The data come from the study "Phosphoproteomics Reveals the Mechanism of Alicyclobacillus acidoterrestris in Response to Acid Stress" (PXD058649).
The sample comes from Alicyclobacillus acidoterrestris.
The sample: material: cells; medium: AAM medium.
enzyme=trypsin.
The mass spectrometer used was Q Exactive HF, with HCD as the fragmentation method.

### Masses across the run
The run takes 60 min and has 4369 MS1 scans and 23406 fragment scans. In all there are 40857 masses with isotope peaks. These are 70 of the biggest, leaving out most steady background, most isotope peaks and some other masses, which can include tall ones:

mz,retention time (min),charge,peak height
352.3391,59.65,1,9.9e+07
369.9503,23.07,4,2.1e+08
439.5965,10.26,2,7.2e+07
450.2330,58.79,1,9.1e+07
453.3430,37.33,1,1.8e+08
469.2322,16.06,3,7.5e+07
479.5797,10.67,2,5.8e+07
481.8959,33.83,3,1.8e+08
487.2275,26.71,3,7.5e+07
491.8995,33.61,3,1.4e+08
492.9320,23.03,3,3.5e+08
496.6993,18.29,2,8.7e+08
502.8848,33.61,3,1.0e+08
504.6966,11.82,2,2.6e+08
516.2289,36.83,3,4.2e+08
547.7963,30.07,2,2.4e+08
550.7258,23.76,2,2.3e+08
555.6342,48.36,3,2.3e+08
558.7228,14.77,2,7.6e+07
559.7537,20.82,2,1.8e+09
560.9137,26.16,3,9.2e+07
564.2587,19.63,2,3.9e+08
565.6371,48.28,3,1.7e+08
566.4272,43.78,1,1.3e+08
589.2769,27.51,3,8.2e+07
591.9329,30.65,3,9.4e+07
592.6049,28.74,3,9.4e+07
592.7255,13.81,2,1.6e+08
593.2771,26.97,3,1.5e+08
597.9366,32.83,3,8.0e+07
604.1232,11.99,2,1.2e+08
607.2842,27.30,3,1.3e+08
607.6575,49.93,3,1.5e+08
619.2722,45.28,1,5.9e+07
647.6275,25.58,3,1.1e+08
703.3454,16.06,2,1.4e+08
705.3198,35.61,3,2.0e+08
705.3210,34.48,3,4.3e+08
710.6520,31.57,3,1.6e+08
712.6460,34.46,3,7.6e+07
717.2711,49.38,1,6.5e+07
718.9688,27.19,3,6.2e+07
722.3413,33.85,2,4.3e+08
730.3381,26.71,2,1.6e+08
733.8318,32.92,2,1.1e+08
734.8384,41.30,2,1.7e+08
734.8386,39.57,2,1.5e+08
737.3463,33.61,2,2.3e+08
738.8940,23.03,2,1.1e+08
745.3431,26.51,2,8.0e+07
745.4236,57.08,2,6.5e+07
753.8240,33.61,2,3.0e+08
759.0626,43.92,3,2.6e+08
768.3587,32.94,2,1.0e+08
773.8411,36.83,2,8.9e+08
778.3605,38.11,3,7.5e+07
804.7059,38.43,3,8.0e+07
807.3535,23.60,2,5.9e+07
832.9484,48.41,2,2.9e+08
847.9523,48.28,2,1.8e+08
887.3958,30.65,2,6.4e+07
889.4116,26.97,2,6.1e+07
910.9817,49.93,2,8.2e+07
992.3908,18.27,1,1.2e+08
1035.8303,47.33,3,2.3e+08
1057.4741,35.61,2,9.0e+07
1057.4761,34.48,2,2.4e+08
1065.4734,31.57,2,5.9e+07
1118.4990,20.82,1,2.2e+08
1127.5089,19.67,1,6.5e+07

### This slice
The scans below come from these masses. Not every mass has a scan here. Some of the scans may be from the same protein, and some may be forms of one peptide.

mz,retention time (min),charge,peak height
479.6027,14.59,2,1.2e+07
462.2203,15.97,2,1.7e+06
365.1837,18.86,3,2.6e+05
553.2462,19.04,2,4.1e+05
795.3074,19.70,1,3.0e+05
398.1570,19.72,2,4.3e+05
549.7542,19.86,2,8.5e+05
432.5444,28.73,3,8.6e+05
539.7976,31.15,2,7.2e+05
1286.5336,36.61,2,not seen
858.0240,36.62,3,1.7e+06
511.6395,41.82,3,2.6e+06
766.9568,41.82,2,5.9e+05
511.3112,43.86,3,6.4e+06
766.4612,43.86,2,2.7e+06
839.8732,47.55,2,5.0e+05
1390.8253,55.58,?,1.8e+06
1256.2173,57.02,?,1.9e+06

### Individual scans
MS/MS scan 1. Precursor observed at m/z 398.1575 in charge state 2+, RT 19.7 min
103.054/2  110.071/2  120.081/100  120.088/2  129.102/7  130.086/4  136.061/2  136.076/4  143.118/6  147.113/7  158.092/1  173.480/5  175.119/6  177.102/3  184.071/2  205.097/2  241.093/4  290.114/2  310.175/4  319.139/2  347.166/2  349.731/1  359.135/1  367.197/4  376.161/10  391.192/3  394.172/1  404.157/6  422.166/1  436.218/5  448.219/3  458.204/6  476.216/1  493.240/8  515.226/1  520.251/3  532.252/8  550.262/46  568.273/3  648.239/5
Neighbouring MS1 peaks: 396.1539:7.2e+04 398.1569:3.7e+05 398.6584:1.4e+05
Likeliest peptide: FGGS[Phospho]GYK
Confidence in the match: very strong, 99%
Alternatives: -
Labelled peaks:
| m/z | ion |
|---|---|
| 120.081 | immonium F |
| 550.262 | y6-98 |
| 493.240 | y5-98 |
| 129.102 | y1-18 |
| 147.113 | y1 |
| 436.218 | y4-98 |
| 648.239 | y6 |
| 130.086 | y1-17 |
| 136.076 | immonium Y |
| 367.197 | y3 |
| 310.175 | y2 |
| 177.102 | a2 |
| 205.097 | b2 |

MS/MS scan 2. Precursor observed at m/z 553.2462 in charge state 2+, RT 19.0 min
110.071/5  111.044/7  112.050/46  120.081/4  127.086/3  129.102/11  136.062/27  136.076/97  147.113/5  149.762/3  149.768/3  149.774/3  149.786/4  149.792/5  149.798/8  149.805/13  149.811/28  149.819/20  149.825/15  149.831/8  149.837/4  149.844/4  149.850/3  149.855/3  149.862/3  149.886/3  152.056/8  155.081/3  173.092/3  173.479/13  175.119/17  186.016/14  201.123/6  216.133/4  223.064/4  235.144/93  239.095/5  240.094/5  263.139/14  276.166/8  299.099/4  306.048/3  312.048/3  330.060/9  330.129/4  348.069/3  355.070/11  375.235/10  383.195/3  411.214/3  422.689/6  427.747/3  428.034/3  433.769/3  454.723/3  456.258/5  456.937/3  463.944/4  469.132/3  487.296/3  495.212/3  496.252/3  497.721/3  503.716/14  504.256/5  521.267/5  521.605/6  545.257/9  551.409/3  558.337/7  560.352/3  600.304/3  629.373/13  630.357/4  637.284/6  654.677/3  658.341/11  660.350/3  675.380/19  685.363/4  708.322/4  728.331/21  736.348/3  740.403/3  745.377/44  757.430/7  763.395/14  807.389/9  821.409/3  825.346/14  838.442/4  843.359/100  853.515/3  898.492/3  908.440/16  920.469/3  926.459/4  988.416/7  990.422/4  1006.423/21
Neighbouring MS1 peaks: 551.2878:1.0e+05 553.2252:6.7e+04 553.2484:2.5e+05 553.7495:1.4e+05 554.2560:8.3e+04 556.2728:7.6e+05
Likeliest peptide: VYSKEEAIS[Phospho]
Confidence in the match: strong, 95%
Alternatives: -
Labelled peaks:
| m/z | ion |
|---|---|
| 843.359 | y7 |
| 136.076 | immonium Y |
| 235.144 | a2 |
| 745.377 | y7-98 |
| 1006.423 | y8 |
| 908.440 | y8-98 |
| 825.346 | y7-18 |
| 503.716 | y8^2+ |
| 263.139 | b2 |
| 186.016 | y1 |
| 658.341 | y6-98 |
| 807.389 | b7 |
| 988.416 | y8-18 |
| 201.123 | y2-98 |
| 504.256 | precursor-98^2+ |
| 299.099 | y2 |
| 216.133 | SK internal |
| 330.129 | EEA internal |
| 920.469 | b8 |
| 736.348 | b6 |
| 454.723 | y8-98^2+ |

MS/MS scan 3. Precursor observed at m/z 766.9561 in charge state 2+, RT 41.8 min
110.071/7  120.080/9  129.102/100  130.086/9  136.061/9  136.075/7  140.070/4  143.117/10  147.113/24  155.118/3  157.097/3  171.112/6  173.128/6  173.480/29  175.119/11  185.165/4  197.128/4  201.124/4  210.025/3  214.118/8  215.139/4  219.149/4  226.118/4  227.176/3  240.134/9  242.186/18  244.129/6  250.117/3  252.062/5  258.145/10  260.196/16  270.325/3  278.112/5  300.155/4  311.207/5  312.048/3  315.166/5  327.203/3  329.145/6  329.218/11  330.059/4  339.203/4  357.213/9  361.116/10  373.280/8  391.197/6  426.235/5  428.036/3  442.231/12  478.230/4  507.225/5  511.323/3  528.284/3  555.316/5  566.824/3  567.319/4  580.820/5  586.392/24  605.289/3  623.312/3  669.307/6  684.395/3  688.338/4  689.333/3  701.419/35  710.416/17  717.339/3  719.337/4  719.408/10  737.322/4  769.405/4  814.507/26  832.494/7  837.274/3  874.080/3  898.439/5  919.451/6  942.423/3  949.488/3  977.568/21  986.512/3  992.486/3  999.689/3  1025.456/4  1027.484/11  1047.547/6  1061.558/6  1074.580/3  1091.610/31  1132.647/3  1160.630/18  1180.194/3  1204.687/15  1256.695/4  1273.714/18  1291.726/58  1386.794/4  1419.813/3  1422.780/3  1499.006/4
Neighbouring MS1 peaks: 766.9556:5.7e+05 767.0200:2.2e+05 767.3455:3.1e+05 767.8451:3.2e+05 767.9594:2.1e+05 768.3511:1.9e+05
Likeliest peptide: IKSLNYLN[Deamidated]NVLIK
Confidence in the match: very strong, 98%
Alternatives: -
Labelled peaks:
| m/z | ion |
|---|---|
| 129.102 | y1-18 |
| 1291.726 | y11 |
| 701.419 | y6 |
| 1091.610 | y9 |
| 814.507 | y7 |
| 147.113 | y1 |
| 586.392 | y5 |
| 977.568 | y8 |
| 1273.714 | b11 |
| 1160.630 | b10 |
| 242.186 | b2 |
| 710.416 | y12^2+ |
| 260.196 | y2 |
| 1204.687 | y10 |
| 442.231 | LN[Deamidated]NV internal |
| 329.218 | b3 |
| 719.408 | b6 |
| 130.086 | y1-17 |
| 373.280 | y3 |
| 214.118 | NV internal |
| 136.075 | immonium Y |
| 832.494 | b7 |
| 1061.558 | b9 |
| 173.128 | SL-28 internal |
| 391.197 | LNY internal |
| 329.145 | N[Deamidated]NV internal |
| 580.820 | b10^2+ |
| 315.166 | SLN internal |
| 278.112 | NY internal |
| 311.207 | b3-18 |
| 1256.695 | b11-17 |
| 201.124 | SL internal |
| 1386.794 | b12 |
| 478.230 | SLNY internal |
| 684.395 | y6-17 |
| 1074.580 | y9-17 |
| 1419.813 | y12 |
| 227.176 | LI internal |
| 250.117 | NY-28 internal |
| 327.203 | NVL internal |

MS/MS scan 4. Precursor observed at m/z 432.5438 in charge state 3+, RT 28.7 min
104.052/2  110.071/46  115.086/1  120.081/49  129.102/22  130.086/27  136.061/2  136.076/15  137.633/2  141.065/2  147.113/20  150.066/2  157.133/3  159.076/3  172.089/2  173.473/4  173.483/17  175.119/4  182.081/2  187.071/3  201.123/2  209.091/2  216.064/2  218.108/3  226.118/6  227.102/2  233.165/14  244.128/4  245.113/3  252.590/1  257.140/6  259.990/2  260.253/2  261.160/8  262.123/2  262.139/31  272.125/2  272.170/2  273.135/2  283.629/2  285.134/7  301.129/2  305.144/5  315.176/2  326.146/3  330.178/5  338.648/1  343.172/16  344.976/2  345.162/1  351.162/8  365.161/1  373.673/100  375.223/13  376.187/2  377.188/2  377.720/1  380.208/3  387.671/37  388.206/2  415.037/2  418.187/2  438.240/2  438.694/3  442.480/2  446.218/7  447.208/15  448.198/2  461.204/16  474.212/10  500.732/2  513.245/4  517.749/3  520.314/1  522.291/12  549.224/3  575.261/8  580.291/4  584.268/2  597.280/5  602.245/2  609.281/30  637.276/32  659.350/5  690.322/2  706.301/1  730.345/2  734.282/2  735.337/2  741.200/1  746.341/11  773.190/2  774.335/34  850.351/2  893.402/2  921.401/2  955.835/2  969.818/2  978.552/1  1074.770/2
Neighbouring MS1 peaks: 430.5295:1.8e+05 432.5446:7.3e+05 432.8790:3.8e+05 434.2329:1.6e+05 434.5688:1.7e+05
Likeliest peptide: GERMYHFLDK
Confidence in the match: very strong, 99%
Alternatives: -
Labelled peaks:
| m/z | ion |
|---|---|
| 120.081 | immonium F |
| 110.071 | immonium H |
| 387.671 | b6^2+ |
| 774.335 | b6 |
| 637.276 | b5 |
| 262.139 | y2 |
| 609.281 | a5 |
| 130.086 | y1-17 |
| 129.102 | y1-18 |
| 147.113 | y1 |
| 343.172 | b3 |
| 461.204 | b7^2+ |
| 136.076 | immonium Y |
| 233.165 | FL-28 internal |
| 375.223 | y3 |
| 522.291 | y4 |
| 746.341 | a6 |
| 474.212 | b4 |
| 261.160 | FL internal |
| 575.261 | b9^2+ |
| 285.134 | HF internal |
| 446.218 | a4 |
| 257.140 | HF-28 internal |
| 330.178 | y5^2+ |
| 659.350 | y5 |
| 244.128 | y2-18 |
| 513.245 | HFLD internal |
| 326.146 | b3-17 |
| 517.749 | b8^2+ |
| 187.071 | b2 |
| 159.076 | a2 |
| 245.113 | y2-17 |
| 104.052 | immonium M |
| 893.402 | a7 |
| 172.089 | b3^2+ |
| 376.187 | FLD internal |
| 301.129 | YH internal |
| 921.401 | b7 |
| 315.176 | a3 |
| 273.135 | YH-28 internal |
| 448.198 | YHF internal |

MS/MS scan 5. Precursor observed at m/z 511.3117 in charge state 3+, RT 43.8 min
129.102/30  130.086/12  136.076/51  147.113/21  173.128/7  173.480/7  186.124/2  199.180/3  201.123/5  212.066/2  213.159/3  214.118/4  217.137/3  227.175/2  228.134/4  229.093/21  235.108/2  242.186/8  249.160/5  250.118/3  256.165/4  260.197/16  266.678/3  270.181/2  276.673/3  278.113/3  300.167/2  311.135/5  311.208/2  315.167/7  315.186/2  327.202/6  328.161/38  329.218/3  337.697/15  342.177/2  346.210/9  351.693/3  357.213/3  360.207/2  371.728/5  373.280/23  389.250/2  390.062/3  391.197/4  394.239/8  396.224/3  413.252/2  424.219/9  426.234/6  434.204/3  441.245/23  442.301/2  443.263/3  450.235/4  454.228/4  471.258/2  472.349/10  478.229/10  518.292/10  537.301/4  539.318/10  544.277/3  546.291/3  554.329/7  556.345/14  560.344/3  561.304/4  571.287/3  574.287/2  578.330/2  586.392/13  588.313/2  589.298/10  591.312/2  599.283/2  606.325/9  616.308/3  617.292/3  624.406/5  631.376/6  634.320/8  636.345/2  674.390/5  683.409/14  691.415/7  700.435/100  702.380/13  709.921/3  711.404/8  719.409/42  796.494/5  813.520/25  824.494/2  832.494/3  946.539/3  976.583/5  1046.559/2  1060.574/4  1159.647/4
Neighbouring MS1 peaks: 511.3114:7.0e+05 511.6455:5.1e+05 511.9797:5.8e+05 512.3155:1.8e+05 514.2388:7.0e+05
Relative to scan 3, the neutral mass is about 0.98 Da lighter. Shared peaks include that scan's b2, b3, b6, b7, y1, y2, y3 and y5. Shifted by that mass: that scan's b9 to 1060.574, b10 to 1159.647, y6 to 700.435, y7 to 813.520, y8 to 976.583.
Likeliest peptide: IKSLNYLNNVLIK
Confidence in the match: very strong, 99%
Alternatives: -
Labelled peaks:
| m/z | ion |
|---|---|
| 700.435 | y6 |
| 136.076 | immonium Y |
| 719.409 | b6 |
| 328.161 | NNV internal |
| 129.102 | y1-18 |
| 813.520 | y7 |
| 441.245 | LNNV internal |
| 373.280 | y3 |
| 147.113 | y1 |
| 229.093 | NN internal |
| 260.197 | y2 |
| 683.409 | y6-17 |
| 556.345 | b5 |
| 702.380 | b6-17 |
| 586.392 | y5 |
| 130.086 | y1-17 |
| 539.318 | b5-17 |
| 472.349 | y4 |
| 478.229 | SLNY internal |
| 242.186 | b2 |
| 691.415 | a6 |
| 315.167 | SLN internal |
| 173.128 | SL-28 internal |
| 327.202 | NVL internal |
| 796.494 | y7-17 |
| 976.583 | y8 |
| 201.123 | SL internal |
| 214.118 | NV internal |
| 228.134 | LN internal |
| 537.301 | y9-17^2+ |
| 391.197 | LNY internal |
| 1060.574 | b9 |
| 1159.647 | b10 |
| 250.118 | NY-28 internal |
| 946.539 | b8 |
| 443.263 | KSLN internal |
| 199.180 | LI-28 internal |
| 329.218 | b3 |
| 709.921 | y12^2+ |
| 278.113 | NY internal |
| 832.494 | b7 |
| 351.693 | b6-17^2+ |
| 213.159 | VL internal |
| 360.207 | b6^2+ |
| 442.301 | b4 |
| 186.124 | NV-28 internal |
| 342.177 | LNN internal |
| 311.208 | b3-18 |
| 227.175 | LI internal |

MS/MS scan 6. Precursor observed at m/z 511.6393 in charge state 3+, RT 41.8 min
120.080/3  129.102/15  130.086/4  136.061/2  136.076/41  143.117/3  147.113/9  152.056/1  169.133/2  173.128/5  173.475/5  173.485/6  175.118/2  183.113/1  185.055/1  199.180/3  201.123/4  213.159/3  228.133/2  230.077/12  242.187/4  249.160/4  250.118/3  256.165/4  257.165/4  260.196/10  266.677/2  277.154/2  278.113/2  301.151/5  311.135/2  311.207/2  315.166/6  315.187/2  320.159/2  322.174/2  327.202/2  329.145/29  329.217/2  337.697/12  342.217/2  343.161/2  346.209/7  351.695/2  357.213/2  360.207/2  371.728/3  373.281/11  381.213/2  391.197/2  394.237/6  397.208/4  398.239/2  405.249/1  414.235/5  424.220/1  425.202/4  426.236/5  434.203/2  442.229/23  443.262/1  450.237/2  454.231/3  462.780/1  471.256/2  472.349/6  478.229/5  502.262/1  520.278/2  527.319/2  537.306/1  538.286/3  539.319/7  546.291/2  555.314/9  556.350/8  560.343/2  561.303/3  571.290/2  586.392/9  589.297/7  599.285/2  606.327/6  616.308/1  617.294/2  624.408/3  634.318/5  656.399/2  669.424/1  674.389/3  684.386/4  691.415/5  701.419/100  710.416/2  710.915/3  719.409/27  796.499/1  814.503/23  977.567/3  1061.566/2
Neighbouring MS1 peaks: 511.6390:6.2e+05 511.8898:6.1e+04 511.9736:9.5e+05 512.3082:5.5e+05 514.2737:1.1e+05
The same neutral mass as scan 3, at another charge and at about the same time. The peaks in common include that scan's y1, y2, y3, y5, y6, y7, y8 and y12^2+.
Likeliest peptide: IKSLNYLN[Deamidated]NVLIK
Confidence in the match: strong, 95%
Alternatives: -
Labelled peaks:
| m/z | ion |
|---|---|
| 701.419 | y6 |
| 136.076 | immonium Y |
| 329.145 | N[Deamidated]NV internal |
| 719.409 | b6 |
| 442.229 | LN[Deamidated]NV internal |
| 814.503 | y7 |
| 129.102 | y1-18 |
| 230.077 | N[Deamidated]N internal |
| 373.281 | y3 |
| 260.196 | y2 |
| 147.113 | y1 |
| 586.392 | y5 |
| 556.350 | b5 |
| 539.319 | b5-17 |
| 315.166 | SLN internal |
| 472.349 | y4 |
| 691.415 | a6 |
| 478.229 | SLNY internal |
| 173.128 | SL-28 internal |
| 684.386 | y6-17 |
| 242.187 | b2 |
| 130.086 | y1-17 |
| 201.123 | SL internal |
| 249.160 | YL-28 internal |
| 977.567 | y8 |
| 250.118 | NY-28 internal |
| 710.915 | y12^2+ iso1 |
| 213.159 | VL internal |
| 327.202 | NVL internal |
| 351.695 | b6-17^2+ |
| 1061.566 | b9 |
| 710.416 | y12^2+ |
| 278.113 | NY internal |
| 360.207 | b6^2+ |
| 343.161 | LN[Deamidated]N internal |
| 391.197 | LNY internal |
| 228.133 | LN internal |
| 277.154 | YL internal |
| 329.217 | b3 |
| 311.207 | b3-18 |
| 443.262 | KSLN internal |
| 183.113 | SL-18 internal |

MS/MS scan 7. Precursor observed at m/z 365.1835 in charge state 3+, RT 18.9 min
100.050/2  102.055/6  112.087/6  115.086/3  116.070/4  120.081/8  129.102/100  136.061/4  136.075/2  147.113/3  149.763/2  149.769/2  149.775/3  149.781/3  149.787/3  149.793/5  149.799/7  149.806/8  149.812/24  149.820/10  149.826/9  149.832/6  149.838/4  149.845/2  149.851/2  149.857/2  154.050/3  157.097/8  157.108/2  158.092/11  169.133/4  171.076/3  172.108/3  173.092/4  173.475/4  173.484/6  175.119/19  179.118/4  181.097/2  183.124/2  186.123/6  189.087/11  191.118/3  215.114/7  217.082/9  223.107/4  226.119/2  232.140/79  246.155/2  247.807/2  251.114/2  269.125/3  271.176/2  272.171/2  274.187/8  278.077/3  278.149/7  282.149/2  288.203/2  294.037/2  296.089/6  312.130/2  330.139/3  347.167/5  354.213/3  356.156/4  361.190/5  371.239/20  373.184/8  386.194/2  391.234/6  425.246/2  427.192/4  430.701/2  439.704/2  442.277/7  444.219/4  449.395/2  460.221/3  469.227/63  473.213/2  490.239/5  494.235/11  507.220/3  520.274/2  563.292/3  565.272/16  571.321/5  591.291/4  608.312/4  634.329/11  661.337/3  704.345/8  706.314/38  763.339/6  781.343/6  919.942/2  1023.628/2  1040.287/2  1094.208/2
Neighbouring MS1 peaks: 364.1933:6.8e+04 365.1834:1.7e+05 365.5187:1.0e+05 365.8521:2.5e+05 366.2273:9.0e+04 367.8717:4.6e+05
Likeliest peptide: GVSERAFDGR
Confidence in the match: very strong, 99%
Alternatives: -
Labelled peaks:
| m/z | ion |
|---|---|
| 129.102 | a2 |
| 232.140 | y2 |
| 469.227 | y8^2+ |
| 175.119 | y1 |
| 565.272 | y5 |
| 189.087 | SE-28 internal |
| 158.092 | y1-17 |
| 494.235 | y4 |
| 217.082 | SE internal |
| 704.345 | y6-17 |
| 120.081 | immonium F |
| 373.184 | SER internal |
| 157.097 | b2 |
| 215.114 | y2-17 |
| 112.087 | immonium R-17 |
| 102.055 | immonium E |
| 361.190 | y6^2+ |
| 347.167 | y3 |
| 490.239 | RAFD internal |
| 444.219 | SERA internal |
| 460.221 | b9^2+ |
| 330.139 | y3-17 |
| 226.119 | b3-18 |
| 157.108 | y1-18 |

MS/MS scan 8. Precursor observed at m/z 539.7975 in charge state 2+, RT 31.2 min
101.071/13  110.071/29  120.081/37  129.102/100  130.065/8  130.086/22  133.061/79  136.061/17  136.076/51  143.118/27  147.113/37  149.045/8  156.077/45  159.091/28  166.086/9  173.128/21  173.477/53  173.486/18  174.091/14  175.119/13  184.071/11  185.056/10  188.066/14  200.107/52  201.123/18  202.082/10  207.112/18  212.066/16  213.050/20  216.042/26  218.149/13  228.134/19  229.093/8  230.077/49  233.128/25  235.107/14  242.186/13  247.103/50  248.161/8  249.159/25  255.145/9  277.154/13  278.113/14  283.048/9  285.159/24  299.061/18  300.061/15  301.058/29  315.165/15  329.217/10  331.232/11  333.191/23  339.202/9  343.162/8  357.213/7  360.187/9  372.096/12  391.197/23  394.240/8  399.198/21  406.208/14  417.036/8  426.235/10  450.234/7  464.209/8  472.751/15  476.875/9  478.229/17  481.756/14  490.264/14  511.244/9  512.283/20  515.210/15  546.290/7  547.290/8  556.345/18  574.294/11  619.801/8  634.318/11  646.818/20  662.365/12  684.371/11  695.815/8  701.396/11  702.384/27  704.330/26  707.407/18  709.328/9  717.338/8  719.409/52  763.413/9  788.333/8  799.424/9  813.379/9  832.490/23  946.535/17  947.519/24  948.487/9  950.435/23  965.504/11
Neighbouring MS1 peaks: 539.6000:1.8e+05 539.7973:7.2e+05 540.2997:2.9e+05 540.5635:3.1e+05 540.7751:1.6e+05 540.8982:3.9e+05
Compared with scan 5, this peptide measures about 453.33 Da lighter. Recurring here: scan 5's b2, b3, b5, b6, b7 and b8. Shifted by that mass: that scan's y5 to 133.061 (y1 here), y6 to 247.103 (y2 here), y7 to 360.187 (y3 here).
Likeliest peptide: IKSLNYLNN
Confidence in the match: very strong, 99%
Alternatives: -
Labelled peaks:
| m/z | ion |
|---|---|
| 133.061 | y1 |
| 719.409 | b6 |
| 136.076 | immonium Y |
| 247.103 | y2 |
| 230.077 | y2-17 |
| 702.384 | b6-17 |
| 832.490 | b7 |
| 391.197 | LNY internal |
| 556.345 | b5 |
| 478.229 | SLNY internal |
| 946.535 | b8 |
| 315.165 | SLN internal |
| 242.186 | b2 |
| 965.504 | y8 |
| 701.396 | b6-18 |
| 329.217 | b3 |
| 360.187 | y3 |
| 229.093 | y2-18 |
| 343.162 | y3-17 |

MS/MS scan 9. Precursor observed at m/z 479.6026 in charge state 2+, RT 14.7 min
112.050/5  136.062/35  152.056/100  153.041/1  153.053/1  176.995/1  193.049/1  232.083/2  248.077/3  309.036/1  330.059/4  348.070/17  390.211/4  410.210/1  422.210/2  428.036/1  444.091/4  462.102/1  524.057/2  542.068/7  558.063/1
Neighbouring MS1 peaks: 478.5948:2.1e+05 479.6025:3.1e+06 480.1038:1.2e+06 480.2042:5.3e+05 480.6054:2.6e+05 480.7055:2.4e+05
Likeliest peptide: none found

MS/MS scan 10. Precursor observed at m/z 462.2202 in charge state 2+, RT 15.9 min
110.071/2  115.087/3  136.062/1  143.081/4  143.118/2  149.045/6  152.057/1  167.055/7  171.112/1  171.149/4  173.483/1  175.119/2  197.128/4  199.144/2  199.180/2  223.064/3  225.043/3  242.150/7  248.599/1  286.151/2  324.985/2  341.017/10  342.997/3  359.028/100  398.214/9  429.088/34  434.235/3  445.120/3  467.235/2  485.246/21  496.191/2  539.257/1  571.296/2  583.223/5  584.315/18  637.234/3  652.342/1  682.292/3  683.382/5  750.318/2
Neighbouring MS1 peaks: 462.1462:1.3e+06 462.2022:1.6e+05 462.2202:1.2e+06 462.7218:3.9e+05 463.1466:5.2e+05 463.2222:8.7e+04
Likeliest peptide: AAVVSPGS[Phospho]R
Confidence in the match: very strong, 98%
Alternatives: -
Labelled peaks:
| m/z | ion |
|---|---|
| 485.246 | y5-98 |
| 584.315 | y6-98 |
| 398.214 | y4-98 |
| 242.150 | b3 |
| 583.223 | y5 |
| 683.382 | y7-98 |
| 143.081 | b2 |
| 682.292 | y6 |
| 115.087 | a2 |
| 496.191 | y4 |
| 175.119 | y1 |
| 248.599 | y4^2+ |

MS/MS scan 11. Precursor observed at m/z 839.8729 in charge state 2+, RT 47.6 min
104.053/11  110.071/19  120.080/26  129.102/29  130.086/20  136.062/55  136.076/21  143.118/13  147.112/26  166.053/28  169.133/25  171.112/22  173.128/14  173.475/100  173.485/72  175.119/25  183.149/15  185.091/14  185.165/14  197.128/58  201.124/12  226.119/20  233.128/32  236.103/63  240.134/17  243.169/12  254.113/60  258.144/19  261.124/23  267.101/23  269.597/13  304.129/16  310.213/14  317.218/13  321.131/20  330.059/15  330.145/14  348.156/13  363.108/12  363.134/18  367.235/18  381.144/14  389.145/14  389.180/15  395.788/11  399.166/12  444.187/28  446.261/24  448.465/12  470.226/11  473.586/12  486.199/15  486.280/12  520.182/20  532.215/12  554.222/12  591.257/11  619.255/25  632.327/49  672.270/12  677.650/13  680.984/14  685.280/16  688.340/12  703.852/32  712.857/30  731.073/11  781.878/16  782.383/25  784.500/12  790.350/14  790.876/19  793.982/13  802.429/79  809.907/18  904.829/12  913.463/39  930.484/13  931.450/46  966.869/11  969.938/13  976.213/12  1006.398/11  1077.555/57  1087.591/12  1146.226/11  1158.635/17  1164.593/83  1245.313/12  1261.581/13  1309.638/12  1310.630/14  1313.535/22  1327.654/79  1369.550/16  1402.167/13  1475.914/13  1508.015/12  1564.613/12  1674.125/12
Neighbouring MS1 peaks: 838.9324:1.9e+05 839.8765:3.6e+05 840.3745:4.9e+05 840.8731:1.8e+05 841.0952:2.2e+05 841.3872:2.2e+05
Likeliest peptide: SS[Phospho]PYSFQGLGEEGLK
Confidence in the match: moderate, 75%
Alternatives: S[Phospho]SPYSFQGLGEEGLK, very weak, 20%
Labelled peaks (top candidate):
| m/z | ion |
|---|---|
| 1164.593 | y11 |
| 802.429 | y8 |
| 1327.654 | y12 |
| 254.113 | b3-98 |
| 1077.555 | y10 |
| 632.327 | y6 |
| 913.463 | y9-17 |
| 703.852 | y13-18^2+ |
| 712.857 | y13^2+ |
| 129.102 | y1-18 |
| 147.112 | y1 |
| 120.080 | immonium F |
| 446.261 | y4 |
| 136.076 | immonium Y |
| 130.086 | y1-17 |
| 790.876 | precursor-98^2+ |
| 330.145 | PYS-18 internal |
| 1310.630 | y12-17 |
| 348.156 | PYS internal |
| 317.218 | y3 |
| 930.484 | y9 |
| 1309.638 | y12-18 |
| 243.169 | y2-17 |

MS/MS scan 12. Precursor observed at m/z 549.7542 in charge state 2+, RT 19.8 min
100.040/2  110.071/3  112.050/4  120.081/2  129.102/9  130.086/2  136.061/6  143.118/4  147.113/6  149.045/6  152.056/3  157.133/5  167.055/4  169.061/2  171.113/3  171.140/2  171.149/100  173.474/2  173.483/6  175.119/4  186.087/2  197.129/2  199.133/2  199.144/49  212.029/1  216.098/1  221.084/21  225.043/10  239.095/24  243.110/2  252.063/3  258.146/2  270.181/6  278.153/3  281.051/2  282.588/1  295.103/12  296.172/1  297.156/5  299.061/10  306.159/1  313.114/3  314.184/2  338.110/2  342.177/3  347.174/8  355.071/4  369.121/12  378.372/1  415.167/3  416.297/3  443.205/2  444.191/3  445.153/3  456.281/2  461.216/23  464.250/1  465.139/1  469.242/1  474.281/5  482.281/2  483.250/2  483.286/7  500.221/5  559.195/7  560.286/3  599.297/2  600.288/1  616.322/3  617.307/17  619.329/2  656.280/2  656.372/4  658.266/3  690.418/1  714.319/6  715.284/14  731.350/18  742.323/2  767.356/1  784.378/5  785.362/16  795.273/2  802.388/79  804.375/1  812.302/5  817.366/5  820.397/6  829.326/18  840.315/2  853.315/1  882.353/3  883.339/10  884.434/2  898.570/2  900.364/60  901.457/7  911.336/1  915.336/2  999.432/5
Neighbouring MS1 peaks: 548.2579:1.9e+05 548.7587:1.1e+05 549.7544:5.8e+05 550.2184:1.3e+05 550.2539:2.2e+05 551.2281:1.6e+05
Likeliest peptide: VVANGVNS[Phospho]MK
Confidence in the match: very strong, 99%
Alternatives: -
Labelled peaks:
| m/z | ion |
|---|---|
| 171.149 | a2 |
| 802.388 | y8-98 |
| 900.364 | y8 |
| 199.144 | b2 |
| 461.216 | y4-98 |
| 731.350 | y7-98 |
| 829.326 | y7 |
| 617.307 | y6-98 |
| 715.284 | y6 |
| 883.339 | y8-17 |
| 129.102 | y1-18 |
| 347.174 | y3-98 |
| 559.195 | y4 |
| 901.457 | y9-98 |
| 270.181 | b3 |
| 147.113 | y1 |
| 999.432 | y9 |
| 812.302 | y7-17 |
| 500.221 | y9^2+ |
| 143.118 | VA-28 internal |
| 882.353 | y8-18 |
| 445.153 | y3 |
| 560.286 | y5-98 |
| 171.113 | VA internal |
| 658.266 | y5 |
| 278.153 | y2 |
| 342.177 | VANG internal |
| 415.167 | y7^2+ |
| 130.086 | y1-17 |
| 186.087 | AN internal |
| 243.110 | ANG internal |

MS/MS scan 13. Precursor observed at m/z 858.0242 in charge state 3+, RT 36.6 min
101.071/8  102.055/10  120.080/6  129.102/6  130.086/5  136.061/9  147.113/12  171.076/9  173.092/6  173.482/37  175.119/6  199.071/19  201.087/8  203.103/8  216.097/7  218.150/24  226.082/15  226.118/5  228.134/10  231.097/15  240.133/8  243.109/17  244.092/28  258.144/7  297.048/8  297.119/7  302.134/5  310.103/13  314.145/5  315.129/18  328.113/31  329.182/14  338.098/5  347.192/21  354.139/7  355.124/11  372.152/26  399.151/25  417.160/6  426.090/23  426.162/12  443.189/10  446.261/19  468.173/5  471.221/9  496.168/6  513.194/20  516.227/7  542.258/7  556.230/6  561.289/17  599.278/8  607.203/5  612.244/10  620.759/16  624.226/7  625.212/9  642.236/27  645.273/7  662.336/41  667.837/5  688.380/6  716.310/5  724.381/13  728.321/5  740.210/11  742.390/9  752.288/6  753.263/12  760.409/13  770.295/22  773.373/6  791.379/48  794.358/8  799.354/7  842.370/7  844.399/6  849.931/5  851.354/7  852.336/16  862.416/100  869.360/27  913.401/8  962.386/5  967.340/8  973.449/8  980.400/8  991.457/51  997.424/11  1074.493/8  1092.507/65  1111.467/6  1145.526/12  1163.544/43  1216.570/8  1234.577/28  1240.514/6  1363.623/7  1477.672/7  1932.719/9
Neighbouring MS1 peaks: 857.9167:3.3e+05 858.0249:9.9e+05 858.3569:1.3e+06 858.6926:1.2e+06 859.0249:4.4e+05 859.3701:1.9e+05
Likeliest peptide: S[Phospho]EEANEQVQNEAATEAETDVEAK
Confidence in the match: very strong, 99%
Alternatives: -
Labelled peaks:
| m/z | ion |
|---|---|
| 862.416 | y8 |
| 1092.507 | y10 |
| 991.457 | y9 |
| 791.379 | y7 |
| 1163.544 | y11 |
| 662.336 | y6 |
| 328.113 | b3-98 |
| 1234.577 | y12 |
| 244.092 | NE internal |
| 869.360 | b8-98 |
| 642.236 | b6-98 |
| 372.152 | NEQ internal |
| 399.151 | b4-98 |
| 218.150 | y2 |
| 426.090 | b3 |
| 770.295 | b7-98 |
| 347.192 | y3 |
| 513.194 | b5-98 |
| 446.261 | y4 |
| 199.071 | b2-98 |
| 315.129 | EAN internal |
| 243.109 | QN internal |
| 561.289 | y5 |
| 226.082 | NE-18 internal |
| 231.097 | TE internal |
| 329.182 | y3-18 |
| 1145.526 | y11-18 |
| 147.113 | y1 |
| 740.210 | b6 |
| 997.424 | b9-98 |
| 228.134 | QV internal |
| 443.189 | ANEQ internal |
| 102.055 | immonium E |
| 471.221 | NEQV internal |
| 203.103 | TE-28 internal |
| 1216.570 | y12-18 |
| 297.048 | b2 |
| 967.340 | b8 |
| 973.449 | y9-18 |
| 101.071 | immonium Q |
| 794.358 | y15-18^2+ |
| 201.087 | EA internal |
| 1074.493 | y10-18 |
| 1477.672 | y14 |
| 1363.623 | y13 |
| 297.119 | EAN-18 internal |
| 354.139 | NEQ-18 internal |
| 216.097 | NE-28 internal |
| 1111.467 | b10-98 |
| 1240.514 | b11-98 |
| 417.160 | AETD internal |
| 173.092 | AT internal |
| 129.102 | y1-18 |
| 773.373 | y7-18 |
| 844.399 | y8-18 |
| 130.086 | y1-17 |
| 302.134 | ATE internal |

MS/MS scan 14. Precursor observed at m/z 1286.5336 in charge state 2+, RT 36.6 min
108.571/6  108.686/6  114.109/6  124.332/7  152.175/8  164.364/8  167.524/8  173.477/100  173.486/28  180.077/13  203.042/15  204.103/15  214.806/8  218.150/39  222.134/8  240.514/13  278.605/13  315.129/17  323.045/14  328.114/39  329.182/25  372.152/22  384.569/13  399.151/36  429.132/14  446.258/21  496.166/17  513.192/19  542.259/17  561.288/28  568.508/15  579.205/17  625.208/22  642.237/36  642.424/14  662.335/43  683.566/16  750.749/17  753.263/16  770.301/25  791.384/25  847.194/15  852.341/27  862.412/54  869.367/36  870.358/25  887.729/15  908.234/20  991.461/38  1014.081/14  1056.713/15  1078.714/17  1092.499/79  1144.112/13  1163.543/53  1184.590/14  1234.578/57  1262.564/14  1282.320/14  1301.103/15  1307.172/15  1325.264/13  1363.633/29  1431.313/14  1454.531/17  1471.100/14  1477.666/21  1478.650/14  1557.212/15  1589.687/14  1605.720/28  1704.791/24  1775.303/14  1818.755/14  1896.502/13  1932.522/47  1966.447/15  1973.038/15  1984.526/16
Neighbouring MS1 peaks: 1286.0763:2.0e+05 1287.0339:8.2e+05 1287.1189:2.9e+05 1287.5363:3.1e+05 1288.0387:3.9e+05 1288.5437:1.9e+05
Same neutral mass as scan 13, in a different charge state and at about the same time. The peaks in common include scan 13's y7, y8, y9, y10, y11, y12, y13 and y14.
Likeliest peptide: S[Phospho]EEANEQVQNEAATEAETDVEAK
Confidence in the match: very strong, 99%
Alternatives: -
Labelled peaks:
| m/z | ion |
|---|---|
| 1092.499 | y10 |
| 1234.578 | y12 |
| 862.412 | y8 |
| 1163.543 | y11 |
| 662.335 | y6 |
| 328.114 | b3-98 |
| 218.150 | y2 |
| 991.461 | y9 |
| 869.367 | b8-98 |
| 642.237 | b6-98 |
| 399.151 | b4-98 |
| 1363.633 | y13 |
| 1605.720 | y15 |
| 561.288 | y5 |
| 770.301 | b7-98 |
| 329.182 | y3-18 |
| 791.384 | y7 |
| 1704.791 | y16 |
| 372.152 | NEQ internal |
| 446.258 | y4 |
| 1477.666 | y14 |
| 513.192 | b5-98 |
| 315.129 | EAN internal |

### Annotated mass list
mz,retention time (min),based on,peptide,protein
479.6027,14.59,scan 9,not assigned,-
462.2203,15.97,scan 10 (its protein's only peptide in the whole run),AAVVSPGS[Phospho]R,menD (rests on one peptide)
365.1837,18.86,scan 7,GVSERAFDGR,rplE
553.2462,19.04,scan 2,VYSKEEAIS[Phospho],ilvE
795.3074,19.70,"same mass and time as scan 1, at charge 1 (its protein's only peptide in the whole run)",FGGS[Phospho]GYK,gyrB (rests on one peptide)
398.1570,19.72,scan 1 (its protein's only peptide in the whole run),FGGS[Phospho]GYK,gyrB (rests on one peptide)
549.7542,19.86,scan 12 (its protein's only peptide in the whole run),VVANGVNS[Phospho]MK,sufC (rests on one peptide)
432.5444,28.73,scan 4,GERMYHFLDK,rplE
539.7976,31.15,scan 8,IKSLNYLNN,ilvE
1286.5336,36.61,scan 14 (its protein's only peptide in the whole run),S[Phospho]EEANEQVQNEAATEAETDVEAK,grpE (rests on one peptide)
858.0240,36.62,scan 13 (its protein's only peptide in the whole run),S[Phospho]EEANEQVQNEAATEAETDVEAK,grpE (rests on one peptide)
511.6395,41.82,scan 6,IKSLNYLN[Deamidated]NVLIK,ilvE
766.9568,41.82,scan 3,IKSLNYLN[Deamidated]NVLIK,ilvE
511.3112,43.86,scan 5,IKSLNYLNNVLIK,ilvE
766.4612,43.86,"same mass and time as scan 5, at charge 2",IKSLNYLNNVLIK,ilvE
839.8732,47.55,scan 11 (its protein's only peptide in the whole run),SS[Phospho]PYSFQGLGEEGLK (site uncertain),aroF (rests on one peptide)
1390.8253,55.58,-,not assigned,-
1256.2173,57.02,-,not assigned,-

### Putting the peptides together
- Scans 2, 3, 5, 6 and 8: 3 peptides of Branched-chain-amino-acid aminotransferase (ilvE, T0BM59). These scans cover residues 150-162 and 290-298 of its 298 residues.
- Scans 4 and 7: 2 peptides of Large ribosomal subunit protein uL5 (rplE, A0A9E7D1B5). These scans cover residues 87-96 and 110-119 of its 174 residues.